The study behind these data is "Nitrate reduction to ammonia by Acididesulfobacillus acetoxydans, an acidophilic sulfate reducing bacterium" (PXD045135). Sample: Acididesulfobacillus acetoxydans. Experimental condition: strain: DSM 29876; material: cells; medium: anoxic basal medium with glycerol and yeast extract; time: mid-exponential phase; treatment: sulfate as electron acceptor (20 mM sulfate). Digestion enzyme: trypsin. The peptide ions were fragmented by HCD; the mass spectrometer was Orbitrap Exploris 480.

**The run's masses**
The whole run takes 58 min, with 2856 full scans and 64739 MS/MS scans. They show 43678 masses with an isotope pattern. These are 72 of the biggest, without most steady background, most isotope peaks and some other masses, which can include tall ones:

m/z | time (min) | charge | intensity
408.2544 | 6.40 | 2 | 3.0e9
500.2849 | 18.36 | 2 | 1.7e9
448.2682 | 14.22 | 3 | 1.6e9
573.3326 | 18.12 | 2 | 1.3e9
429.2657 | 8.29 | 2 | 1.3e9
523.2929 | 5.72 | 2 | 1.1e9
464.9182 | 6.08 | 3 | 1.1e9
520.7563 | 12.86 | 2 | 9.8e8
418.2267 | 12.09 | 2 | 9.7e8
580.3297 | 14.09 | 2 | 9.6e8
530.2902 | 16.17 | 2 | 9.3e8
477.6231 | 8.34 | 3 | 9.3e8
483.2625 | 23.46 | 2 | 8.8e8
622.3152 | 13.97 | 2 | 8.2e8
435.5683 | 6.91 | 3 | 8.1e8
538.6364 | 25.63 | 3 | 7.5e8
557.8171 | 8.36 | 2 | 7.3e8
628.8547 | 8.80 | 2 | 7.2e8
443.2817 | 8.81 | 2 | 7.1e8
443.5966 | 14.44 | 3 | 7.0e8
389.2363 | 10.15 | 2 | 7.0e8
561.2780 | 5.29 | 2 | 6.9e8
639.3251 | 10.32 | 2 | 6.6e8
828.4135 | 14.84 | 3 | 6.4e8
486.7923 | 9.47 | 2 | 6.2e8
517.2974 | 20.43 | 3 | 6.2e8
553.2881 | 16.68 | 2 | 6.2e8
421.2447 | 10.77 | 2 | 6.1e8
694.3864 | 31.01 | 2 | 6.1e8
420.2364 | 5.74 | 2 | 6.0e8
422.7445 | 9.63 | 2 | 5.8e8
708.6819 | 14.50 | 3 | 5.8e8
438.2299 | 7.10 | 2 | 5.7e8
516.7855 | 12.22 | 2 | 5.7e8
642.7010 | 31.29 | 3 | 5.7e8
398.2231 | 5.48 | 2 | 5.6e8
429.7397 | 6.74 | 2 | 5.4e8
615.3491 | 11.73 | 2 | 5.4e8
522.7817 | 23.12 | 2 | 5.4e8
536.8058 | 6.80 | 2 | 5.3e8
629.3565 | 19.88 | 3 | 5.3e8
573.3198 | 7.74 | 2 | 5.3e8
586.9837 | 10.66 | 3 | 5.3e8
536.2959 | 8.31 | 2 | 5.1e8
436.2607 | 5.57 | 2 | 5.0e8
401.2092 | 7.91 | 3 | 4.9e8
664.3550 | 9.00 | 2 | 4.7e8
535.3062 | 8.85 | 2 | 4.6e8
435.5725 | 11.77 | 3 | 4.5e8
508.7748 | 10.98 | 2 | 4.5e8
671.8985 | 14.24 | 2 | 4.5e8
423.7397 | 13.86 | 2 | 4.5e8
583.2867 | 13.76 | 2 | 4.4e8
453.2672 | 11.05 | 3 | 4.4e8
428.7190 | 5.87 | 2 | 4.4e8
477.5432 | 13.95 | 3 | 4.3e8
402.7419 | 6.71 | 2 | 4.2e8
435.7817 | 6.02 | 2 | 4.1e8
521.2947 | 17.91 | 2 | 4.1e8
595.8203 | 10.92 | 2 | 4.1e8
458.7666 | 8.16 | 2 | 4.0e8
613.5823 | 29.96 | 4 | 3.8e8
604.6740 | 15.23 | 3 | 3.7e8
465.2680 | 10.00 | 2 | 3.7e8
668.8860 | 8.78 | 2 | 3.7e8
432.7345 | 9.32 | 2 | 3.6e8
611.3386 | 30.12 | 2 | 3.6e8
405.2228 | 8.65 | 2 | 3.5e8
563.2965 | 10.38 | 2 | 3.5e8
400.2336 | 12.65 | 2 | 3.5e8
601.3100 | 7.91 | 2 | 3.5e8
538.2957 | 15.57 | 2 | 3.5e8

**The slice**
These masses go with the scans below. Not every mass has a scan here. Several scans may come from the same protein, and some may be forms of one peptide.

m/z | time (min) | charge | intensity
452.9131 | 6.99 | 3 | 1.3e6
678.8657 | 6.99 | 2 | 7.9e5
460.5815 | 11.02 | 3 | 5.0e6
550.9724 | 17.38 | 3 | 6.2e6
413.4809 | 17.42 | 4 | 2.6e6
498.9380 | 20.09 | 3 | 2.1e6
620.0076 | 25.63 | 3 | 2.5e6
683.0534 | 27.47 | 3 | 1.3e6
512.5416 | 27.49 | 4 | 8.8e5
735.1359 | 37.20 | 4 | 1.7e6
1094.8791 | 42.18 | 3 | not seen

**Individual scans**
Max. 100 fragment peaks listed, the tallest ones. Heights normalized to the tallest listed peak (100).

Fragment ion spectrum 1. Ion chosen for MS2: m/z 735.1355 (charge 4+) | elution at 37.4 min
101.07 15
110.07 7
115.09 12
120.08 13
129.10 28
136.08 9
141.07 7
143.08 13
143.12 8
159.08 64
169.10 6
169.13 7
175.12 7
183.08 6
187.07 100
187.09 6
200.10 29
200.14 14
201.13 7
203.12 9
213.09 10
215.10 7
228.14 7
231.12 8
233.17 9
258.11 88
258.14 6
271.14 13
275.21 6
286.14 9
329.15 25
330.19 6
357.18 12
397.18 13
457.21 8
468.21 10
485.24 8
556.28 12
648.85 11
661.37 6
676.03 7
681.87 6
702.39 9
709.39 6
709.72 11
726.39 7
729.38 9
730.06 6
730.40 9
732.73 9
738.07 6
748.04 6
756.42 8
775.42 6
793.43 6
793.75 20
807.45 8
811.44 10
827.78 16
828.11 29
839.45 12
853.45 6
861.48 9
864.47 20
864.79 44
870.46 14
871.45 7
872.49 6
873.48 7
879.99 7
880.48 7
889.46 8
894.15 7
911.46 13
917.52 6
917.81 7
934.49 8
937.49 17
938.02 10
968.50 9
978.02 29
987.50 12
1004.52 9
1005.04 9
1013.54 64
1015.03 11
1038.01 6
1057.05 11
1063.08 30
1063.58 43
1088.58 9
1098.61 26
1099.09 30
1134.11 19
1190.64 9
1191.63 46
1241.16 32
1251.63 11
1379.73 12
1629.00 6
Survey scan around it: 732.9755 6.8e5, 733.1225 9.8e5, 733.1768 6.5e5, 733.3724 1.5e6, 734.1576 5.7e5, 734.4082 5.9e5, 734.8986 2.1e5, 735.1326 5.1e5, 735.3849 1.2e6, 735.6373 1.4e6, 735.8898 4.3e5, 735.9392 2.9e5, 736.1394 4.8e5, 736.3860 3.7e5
Ion assignments: {"101.07": "Imm-Q", "115.09": "internal-AA-CO", "120.08": "Imm-F", "129.10": "y1-H2O+", "136.08": "Imm-Y", "143.08": "internal-AA", "159.08": "a2+", "187.07": "b2+", "200.10": "internal-AQ", "200.14": "internal-QV-CO", "201.13": "internal-VT", "215.10": "internal-VD", "228.14": "internal-QV", "258.11": "b3+", "258.14": "internal-VAS", "271.14": "internal-AAQ", "275.21": "y2+", "286.14": "internal-VDA", "329.15": "b4+", "357.18": "internal-VDAA", "457.21": "b5+", "556.28": "b6+", "676.03": "y17+++", "702.39": "y5+", "732.73": "y19+++", "756.42": "y20+++", "811.44": "y13++", "827.78": "y22+++", "828.11": "y22+++ M+1", "870.46": "y23+++", "872.49": "y7+", "894.15": "y24+++", "917.81": "y25+++", "934.49": "y15++", "978.02": "y16++", "987.50": "y8+", "1004.52": "y17-H2O++", "1005.04": "y17-NH3++", "1013.54": "y17++", "1063.08": "y18++", "1063.58": "y18++ M+1", "1088.58": "y9+", "1098.61": "y19++", "1134.11": "y20++", "1191.63": "y21++", "1241.16": "y22++", "1251.63": "y10+", "1379.73": "y11+"}
Sequence: DAAAQVDAAVASFVNKKYTDAVTYYKK
Assignment confidence: 0.99
Protein: Tetratricopeptide repeat (DEACI_0240, A0A8S0WKU4)

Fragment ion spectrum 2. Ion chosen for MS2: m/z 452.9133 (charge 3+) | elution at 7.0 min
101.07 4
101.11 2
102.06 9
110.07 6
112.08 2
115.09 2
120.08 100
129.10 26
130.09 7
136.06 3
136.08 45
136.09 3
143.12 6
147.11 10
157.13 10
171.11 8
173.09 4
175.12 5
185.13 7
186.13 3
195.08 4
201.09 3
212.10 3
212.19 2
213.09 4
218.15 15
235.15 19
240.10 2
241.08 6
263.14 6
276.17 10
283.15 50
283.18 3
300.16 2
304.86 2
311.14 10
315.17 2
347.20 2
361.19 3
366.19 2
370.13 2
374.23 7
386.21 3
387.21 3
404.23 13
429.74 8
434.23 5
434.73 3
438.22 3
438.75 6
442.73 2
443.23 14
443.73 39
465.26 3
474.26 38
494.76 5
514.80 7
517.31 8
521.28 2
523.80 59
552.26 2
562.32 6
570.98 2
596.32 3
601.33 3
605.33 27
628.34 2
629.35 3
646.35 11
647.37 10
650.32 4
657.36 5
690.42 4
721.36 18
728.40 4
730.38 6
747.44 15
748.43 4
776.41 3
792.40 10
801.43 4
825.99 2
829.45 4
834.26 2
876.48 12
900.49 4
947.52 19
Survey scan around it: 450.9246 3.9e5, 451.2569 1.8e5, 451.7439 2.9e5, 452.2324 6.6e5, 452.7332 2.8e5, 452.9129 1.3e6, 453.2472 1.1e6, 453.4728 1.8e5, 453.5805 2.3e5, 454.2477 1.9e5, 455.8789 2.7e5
Ion assignments: {"101.11": "Imm-K", "102.06": "Imm-E", "120.08": "Imm-F", "129.10": "y1-H2O+", "130.09": "y1-NH3+", "136.08": "Imm-Y", "143.12": "internal-VA-CO", "147.11": "y1+", "171.11": "internal-VA", "173.09": "internal-AE-CO", "186.13": "internal-GK", "201.09": "internal-AE", "218.15": "y2+", "235.15": "internal-YV-CO", "263.14": "internal-YV", "283.15": "a2+", "300.16": "internal-VAE", "311.14": "b2+", "315.17": "internal-EGK", "347.20": "y3+", "374.23": "y7++", "429.74": "y8-H2O++", "434.23": "y4+", "438.75": "y8++", "465.26": "y9-H2O++", "474.26": "y9++", "514.80": "y10-H2O++", "523.80": "y10++", "562.32": "y5+", "596.32": "y11-H2O++", "605.33": "y11++", "690.42": "y6+", "747.44": "y7+", "876.48": "y8+", "947.52": "y9+"}
Sequence: FYVAEGKKSEAK
Assignment confidence: 0.99
Protein: Tetratricopeptide repeat (DEACI_0240, A0A8S0WKU4)

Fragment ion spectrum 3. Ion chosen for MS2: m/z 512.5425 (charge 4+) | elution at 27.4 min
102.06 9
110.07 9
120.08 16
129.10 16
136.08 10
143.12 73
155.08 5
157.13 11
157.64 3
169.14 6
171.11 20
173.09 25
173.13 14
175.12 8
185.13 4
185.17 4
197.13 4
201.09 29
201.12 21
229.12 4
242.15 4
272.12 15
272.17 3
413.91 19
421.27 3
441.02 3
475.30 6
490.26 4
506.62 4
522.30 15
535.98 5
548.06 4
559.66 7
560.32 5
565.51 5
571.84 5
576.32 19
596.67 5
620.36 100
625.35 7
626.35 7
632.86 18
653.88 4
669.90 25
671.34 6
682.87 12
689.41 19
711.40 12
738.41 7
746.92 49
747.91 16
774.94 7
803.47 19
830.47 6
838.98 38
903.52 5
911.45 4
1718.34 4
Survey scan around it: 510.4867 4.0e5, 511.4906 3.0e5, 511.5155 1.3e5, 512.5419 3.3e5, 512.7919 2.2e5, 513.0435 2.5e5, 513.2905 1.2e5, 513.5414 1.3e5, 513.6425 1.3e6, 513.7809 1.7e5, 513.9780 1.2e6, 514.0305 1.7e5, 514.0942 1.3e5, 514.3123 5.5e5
Ion assignments: {"102.06": "Imm-E", "129.10": "y1-H2O+", "136.08": "Imm-Y", "143.12": "a2+", "171.11": "b2+", "242.15": "b3+", "272.12": "internal-AEA", "475.30": "y4+", "535.98": "y13+++", "559.66": "y14+++", "576.32": "y9++", "626.35": "y16+++", "632.86": "y10++", "689.41": "y11++", "738.41": "y12-NH3++", "746.92": "y12++", "803.47": "y13++", "830.47": "y14-NH3++", "838.98": "y14++", "903.52": "y15++"}
Sequence: GIAEAIDLLYNRKDTARK
Assignment confidence: 0.99
Protein: Glycosyl transferase, family 1 (DEACI_0195, A0A8S0W677)

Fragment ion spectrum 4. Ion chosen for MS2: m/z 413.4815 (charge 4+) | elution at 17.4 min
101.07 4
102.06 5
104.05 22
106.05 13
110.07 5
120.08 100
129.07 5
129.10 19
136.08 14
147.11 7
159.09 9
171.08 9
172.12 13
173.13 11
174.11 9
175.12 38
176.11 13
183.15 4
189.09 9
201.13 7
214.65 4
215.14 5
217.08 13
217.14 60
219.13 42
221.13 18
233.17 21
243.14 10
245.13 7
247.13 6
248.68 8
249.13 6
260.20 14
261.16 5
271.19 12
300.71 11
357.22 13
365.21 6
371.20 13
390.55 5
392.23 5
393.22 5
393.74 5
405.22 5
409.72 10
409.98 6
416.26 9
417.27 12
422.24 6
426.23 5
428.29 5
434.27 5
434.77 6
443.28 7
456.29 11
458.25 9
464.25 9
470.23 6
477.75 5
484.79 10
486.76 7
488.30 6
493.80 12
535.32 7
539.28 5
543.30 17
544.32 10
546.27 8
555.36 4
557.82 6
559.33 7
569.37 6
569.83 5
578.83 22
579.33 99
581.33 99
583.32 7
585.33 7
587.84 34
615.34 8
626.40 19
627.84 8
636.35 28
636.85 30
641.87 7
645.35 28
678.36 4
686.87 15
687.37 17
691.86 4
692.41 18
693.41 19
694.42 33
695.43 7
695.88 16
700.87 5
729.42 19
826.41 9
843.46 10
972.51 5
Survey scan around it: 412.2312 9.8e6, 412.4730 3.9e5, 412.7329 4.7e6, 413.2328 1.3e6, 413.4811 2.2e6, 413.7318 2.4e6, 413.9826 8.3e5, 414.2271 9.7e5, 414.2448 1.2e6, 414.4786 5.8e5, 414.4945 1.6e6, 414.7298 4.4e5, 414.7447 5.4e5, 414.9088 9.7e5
Ion assignments: {"120.08": "Imm-F", "175.12": "y1+", "233.17": "a2+", "261.16": "b2+", "300.71": "y4++", "392.23": "y10+++", "393.74": "y6++", "434.27": "y7-H2O++", "443.28": "y7++", "464.25": "y12+++", "484.79": "y8-H2O++", "493.80": "y8++", "535.32": "y9-H2O++", "544.32": "y9++", "578.83": "y10-H2O++", "579.33": "y10-NH3++", "587.84": "y10++", "636.35": "y11-H2O++", "636.85": "y11-H2O++ M+1", "645.35": "y11++", "686.87": "y12-H2O++", "687.37": "y12-H2O++ M+1", "695.88": "y12++"}
Sequence: IFTDSTTVADRLRR
Assignment confidence: 0.99
Protein: Glycosyl transferase, family 1 (DEACI_0195, A0A8S0W677)
Probably co-isolated: IKDVIIENPEKDLK/4 at m/z 414.24, with y1+ 147.11, y2+ 260.20, b3+ 357.22, b4+ 456.29, b5+ 569.37, y6+ 729.42, y7+ 843.46

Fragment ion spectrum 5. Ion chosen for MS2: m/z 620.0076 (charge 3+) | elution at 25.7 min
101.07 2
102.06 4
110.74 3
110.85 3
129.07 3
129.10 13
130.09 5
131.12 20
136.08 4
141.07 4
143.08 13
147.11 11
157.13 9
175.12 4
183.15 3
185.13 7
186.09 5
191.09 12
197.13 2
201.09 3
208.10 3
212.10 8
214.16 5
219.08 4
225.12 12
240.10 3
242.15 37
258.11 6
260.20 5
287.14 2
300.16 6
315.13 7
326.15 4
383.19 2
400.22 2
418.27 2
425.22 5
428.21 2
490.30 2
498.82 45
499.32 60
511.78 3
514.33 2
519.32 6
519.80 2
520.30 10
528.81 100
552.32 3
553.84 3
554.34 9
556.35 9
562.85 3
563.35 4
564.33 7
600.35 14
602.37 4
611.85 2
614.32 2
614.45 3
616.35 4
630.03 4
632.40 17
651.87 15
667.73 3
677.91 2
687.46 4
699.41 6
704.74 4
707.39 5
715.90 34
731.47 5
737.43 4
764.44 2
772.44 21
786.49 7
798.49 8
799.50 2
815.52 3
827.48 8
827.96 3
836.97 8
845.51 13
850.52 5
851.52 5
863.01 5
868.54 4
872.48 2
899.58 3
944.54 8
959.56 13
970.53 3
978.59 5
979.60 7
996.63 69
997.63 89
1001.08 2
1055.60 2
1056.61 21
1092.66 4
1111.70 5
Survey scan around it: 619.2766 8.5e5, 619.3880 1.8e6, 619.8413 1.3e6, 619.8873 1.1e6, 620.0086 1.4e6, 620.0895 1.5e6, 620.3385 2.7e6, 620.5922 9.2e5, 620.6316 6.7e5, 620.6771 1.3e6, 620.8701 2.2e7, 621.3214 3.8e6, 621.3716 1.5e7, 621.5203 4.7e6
Ion assignments: {"101.07": "Imm-Q", "102.06": "Imm-E", "175.12": "y1+", "186.09": "b3+", "287.14": "a4+", "315.13": "b4+", "400.22": "a5+", "428.21": "b5+", "552.32": "y9++", "616.35": "y10++", "651.87": "y11++", "707.39": "y12-NH3++", "715.90": "y12++", "772.44": "y13++", "827.96": "y14-H2O++", "836.97": "y14++", "872.48": "y15++"}
Sequence: GGAEIQAQMLRDALKTR
Assignment confidence: 0.90
Protein: Glycosyl transferase, family 1 (DEACI_0195, A0A8S0W677)
Probably co-isolated: LAPNNVLTSALK/2 at m/z 620.87, with y1+ 147.11, b2+ 185.13, y2+ 260.20, y4+ 418.27, y5+ 519.32, y6+ 632.40, y7+ 731.47, y8+ 845.51, y9+ 959.56, y10+ 1056.61

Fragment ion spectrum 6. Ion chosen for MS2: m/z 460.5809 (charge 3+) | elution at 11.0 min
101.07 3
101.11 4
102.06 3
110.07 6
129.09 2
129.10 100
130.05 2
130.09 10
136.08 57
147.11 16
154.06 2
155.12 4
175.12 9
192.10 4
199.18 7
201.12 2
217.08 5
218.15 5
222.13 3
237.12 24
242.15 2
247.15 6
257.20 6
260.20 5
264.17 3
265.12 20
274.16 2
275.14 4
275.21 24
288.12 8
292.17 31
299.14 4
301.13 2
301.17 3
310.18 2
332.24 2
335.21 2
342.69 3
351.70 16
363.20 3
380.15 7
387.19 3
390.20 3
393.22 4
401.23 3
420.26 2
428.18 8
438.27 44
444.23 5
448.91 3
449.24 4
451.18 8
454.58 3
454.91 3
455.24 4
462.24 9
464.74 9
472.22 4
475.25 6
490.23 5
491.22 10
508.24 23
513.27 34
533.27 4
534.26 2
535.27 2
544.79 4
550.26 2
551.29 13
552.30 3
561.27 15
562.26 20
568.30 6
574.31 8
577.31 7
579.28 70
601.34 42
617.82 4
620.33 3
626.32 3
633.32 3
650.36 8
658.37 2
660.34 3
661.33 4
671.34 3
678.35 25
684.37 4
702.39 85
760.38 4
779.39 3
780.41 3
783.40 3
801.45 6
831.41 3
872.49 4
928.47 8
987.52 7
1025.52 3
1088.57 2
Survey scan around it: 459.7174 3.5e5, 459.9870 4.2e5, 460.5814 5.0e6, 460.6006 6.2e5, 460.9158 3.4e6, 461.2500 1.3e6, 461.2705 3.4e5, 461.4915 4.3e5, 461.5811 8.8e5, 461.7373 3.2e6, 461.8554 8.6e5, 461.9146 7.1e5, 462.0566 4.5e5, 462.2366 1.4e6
Relative to scan 1, the neutral mass is about 1557.79 Da lighter. Recurring here: that scan's y2+, y5+, y7+, y8+ and y9+.
Ion assignments: {"101.11": "a1+", "129.10": "y1-H2O+", "130.09": "y1-NH3+", "136.08": "Imm-Y", "147.11": "y1+", "201.12": "internal-VT", "217.08": "internal-TD", "237.12": "internal-YT-CO", "257.20": "y2-H2O+", "264.17": "a2+", "265.12": "internal-YT", "274.16": "b2-H2O+", "275.14": "b2-NH3+", "275.21": "y2+", "288.12": "internal-TDA", "292.17": "b2+", "301.17": "y4++", "342.69": "y5-H2O++", "351.70": "y5++", "380.15": "internal-YTD", "387.19": "internal-TDAV", "390.20": "b7++", "393.22": "b3+", "401.23": "y6++", "420.26": "y3-H2O+", "428.18": "internal-TYY", "438.27": "y3+", "451.18": "internal-YTDA", "454.58": "p-H2O+++", "454.91": "p-NH3+++", "490.23": "b4-H2O+", "491.22": "b4-NH3+", "508.24": "b4+", "544.79": "y9++", "551.29": "a5+", "561.27": "b5-H2O+", "562.26": "b5-NH3+", "579.28": "b5+", "601.34": "y4+", "626.32": "y10++", "650.36": "a6+", "660.34": "b6-H2O+", "678.35": "b6+", "684.37": "y5-H2O+", "702.39": "y5+", "779.39": "b7+", "801.45": "y6+", "872.49": "y7+", "987.52": "y8+", "1088.57": "y9+"}
Sequence: KYTDAVTYYKK
Assignment confidence: 0.99
Protein: Tetratricopeptide repeat (DEACI_0240, A0A8S0WKU4)
Probably co-isolated: IIKPPAGEVYHR/3 at m/z 460.60, with y1+ 175.12, y3+ 475.25, y6+ 760.38, y7+ 831.41, y8+ 928.47, y9+ 1025.52

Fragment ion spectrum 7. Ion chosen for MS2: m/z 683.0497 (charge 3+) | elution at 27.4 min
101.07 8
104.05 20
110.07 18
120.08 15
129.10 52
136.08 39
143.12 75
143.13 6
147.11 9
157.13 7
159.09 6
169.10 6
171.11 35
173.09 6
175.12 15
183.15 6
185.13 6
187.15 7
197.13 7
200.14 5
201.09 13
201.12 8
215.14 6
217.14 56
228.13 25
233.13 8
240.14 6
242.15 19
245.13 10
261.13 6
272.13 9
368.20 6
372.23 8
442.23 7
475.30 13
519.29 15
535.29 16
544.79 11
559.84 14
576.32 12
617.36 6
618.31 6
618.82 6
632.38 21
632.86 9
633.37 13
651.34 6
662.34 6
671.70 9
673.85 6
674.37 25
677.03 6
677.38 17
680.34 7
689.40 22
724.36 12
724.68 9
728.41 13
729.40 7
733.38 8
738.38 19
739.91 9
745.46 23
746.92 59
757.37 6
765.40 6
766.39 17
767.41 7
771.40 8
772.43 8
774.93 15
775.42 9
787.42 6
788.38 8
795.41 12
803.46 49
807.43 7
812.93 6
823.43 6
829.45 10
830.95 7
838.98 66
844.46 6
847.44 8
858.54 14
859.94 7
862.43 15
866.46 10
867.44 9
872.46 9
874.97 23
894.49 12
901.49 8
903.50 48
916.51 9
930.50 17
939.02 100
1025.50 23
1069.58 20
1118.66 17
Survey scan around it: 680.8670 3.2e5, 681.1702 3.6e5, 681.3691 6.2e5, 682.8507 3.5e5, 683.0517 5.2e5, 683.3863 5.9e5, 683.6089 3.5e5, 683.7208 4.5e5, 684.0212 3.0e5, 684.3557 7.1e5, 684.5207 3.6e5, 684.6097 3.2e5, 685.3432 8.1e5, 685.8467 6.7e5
The same neutral mass as scan 3, in a different charge state and at about the same time. Shared peaks include that scan's y4+, y9++, y10++, y11++, y12++, y13++, y14++ and y15++.
Ion assignments: {"129.10": "y1-H2O+", "136.08": "Imm-Y", "143.12": "a2+", "147.11": "y1+", "157.13": "internal-IA-CO", "171.11": "b2+", "173.09": "internal-TA", "185.13": "internal-IA", "201.09": "internal-AE", "242.15": "b3+", "272.13": "internal-AEA", "442.23": "b5+", "475.30": "y4+", "576.32": "y9++", "632.86": "y10++", "633.37": "y10++ M+1", "677.38": "p-NH3+++", "689.40": "y11++", "729.40": "b13++", "746.92": "y12++", "803.46": "y13++", "838.98": "y14++", "894.49": "y15-H2O++", "903.50": "y15++", "930.50": "y16-NH3++", "939.02": "y16++"}
Sequence: GIAEAIDLLYNRKDTARK
Assignment confidence: 0.99
Protein: Glycosyl transferase, family 1 (DEACI_0195, A0A8S0W677)

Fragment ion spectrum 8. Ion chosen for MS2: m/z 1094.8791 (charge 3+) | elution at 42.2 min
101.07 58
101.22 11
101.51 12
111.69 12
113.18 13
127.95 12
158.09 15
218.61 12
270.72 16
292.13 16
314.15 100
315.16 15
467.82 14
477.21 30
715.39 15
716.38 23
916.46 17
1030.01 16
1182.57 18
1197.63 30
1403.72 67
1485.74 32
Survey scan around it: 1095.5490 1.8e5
Ion assignments: {"101.07": "Imm-Q", "158.09": "a2+", "292.13": "internal-QY", "314.15": "b3+", "477.21": "b4+", "716.38": "y5+", "916.46": "y7+", "1197.63": "y10+", "1403.72": "y24++"}
Sequence: NAQYPAYLGNVYFWGLNNPALAESYYRK
Assignment confidence: 0.60
Other contenders: another sequence or form (0.40)
Protein: Tetratricopeptide repeat (DEACI_0240, A0A8S0WKU4), if the peptide is right

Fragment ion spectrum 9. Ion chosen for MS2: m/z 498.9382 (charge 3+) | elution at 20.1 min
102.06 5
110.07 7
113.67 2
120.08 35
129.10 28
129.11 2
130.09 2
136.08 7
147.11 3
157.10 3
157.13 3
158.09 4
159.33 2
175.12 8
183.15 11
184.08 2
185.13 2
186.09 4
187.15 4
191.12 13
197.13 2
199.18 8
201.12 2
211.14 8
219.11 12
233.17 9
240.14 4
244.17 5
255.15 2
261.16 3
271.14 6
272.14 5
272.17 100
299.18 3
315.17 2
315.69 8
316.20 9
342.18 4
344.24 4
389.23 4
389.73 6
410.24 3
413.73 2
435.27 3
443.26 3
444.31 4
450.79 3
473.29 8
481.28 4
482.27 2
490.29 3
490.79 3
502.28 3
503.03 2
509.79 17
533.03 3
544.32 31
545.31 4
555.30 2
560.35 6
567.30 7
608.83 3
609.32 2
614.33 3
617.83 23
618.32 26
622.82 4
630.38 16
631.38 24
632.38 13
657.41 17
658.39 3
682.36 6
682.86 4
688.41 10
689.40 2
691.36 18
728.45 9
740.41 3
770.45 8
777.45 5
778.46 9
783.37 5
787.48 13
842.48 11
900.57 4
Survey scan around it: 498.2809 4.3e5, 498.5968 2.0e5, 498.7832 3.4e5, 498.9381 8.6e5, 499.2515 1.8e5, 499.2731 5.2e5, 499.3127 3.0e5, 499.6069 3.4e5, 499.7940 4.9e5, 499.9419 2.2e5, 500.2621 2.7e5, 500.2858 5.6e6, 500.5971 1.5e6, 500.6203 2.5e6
Against scan 4, the neutral mass is about 156.10 Da lighter. The peaks in common include scan 4's b2+ and y1+. Moved by the same mass, divided by the ion's charge: that scan's y6++ to 315.69 (y5++ here), y10++ to 509.79 (y9++ here), y11++ to 567.30 (y10++ here), y12++ to 617.83 (y11++ here).
Ion assignments: {"120.08": "Imm-F", "129.11": "Imm-R", "158.09": "y1-NH3+", "175.12": "y1+", "233.17": "a2+", "261.16": "b2+", "315.69": "y5++", "444.31": "y3+", "509.79": "y9++", "567.30": "y10++", "617.83": "y11++", "618.32": "y11++ M+1", "630.38": "y5+", "682.36": "y12-H2O++", "682.86": "y12-NH3++", "691.36": "y12++"}
Sequence: IFTDSTTVADRLR
Assignment confidence: 0.99
Protein: Glycosyl transferase, family 1 (DEACI_0195, A0A8S0W677)

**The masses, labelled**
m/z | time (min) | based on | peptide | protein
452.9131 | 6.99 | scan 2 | FYVAEGKKSEAK | Tetratricopeptide repeat (A0A8S0WKU4)
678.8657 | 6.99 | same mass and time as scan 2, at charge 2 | FYVAEGKKSEAK | Tetratricopeptide repeat (A0A8S0WKU4)
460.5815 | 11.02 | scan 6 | KYTDAVTYYKK | Tetratricopeptide repeat (A0A8S0WKU4)
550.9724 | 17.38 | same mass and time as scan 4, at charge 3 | IFTDSTTVADRLRR | Glycosyl transferase, family 1 (A0A8S0W677)
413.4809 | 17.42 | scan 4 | IFTDSTTVADRLRR | Glycosyl transferase, family 1 (A0A8S0W677)
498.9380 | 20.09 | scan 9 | IFTDSTTVADRLR | Glycosyl transferase, family 1 (A0A8S0W677)
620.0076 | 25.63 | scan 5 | GGAEIQAQMLRDALKTR | Glycosyl transferase, family 1 (A0A8S0W677)
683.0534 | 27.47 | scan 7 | GIAEAIDLLYNRKDTARK | Glycosyl transferase, family 1 (A0A8S0W677)
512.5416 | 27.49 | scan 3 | GIAEAIDLLYNRKDTARK | Glycosyl transferase, family 1 (A0A8S0W677)
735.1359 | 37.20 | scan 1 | DAAAQVDAAVASFVNKKYTDAVTYYKK | Tetratricopeptide repeat (A0A8S0WKU4)
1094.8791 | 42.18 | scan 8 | NAQYPAYLGNVYFWGLNNPALAESYYRK (uncertain) | Tetratricopeptide repeat (A0A8S0WKU4), if the peptide is right

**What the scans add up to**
- Scans 1, 2 and 6: 3 peptides of Tetratricopeptide repeat (DEACI_0240, A0A8S0WKU4). These scans cover residues 80-106 and 159-170 of its 198 residues. Scan 8 may belong here too.
- Scans 3, 4, 5, 7 and 9: 4 peptides of Glycosyl transferase, family 1 (DEACI_0195, A0A8S0W677). These scans cover residues 15-31, 137-150 and 304-321 of its 346 residues.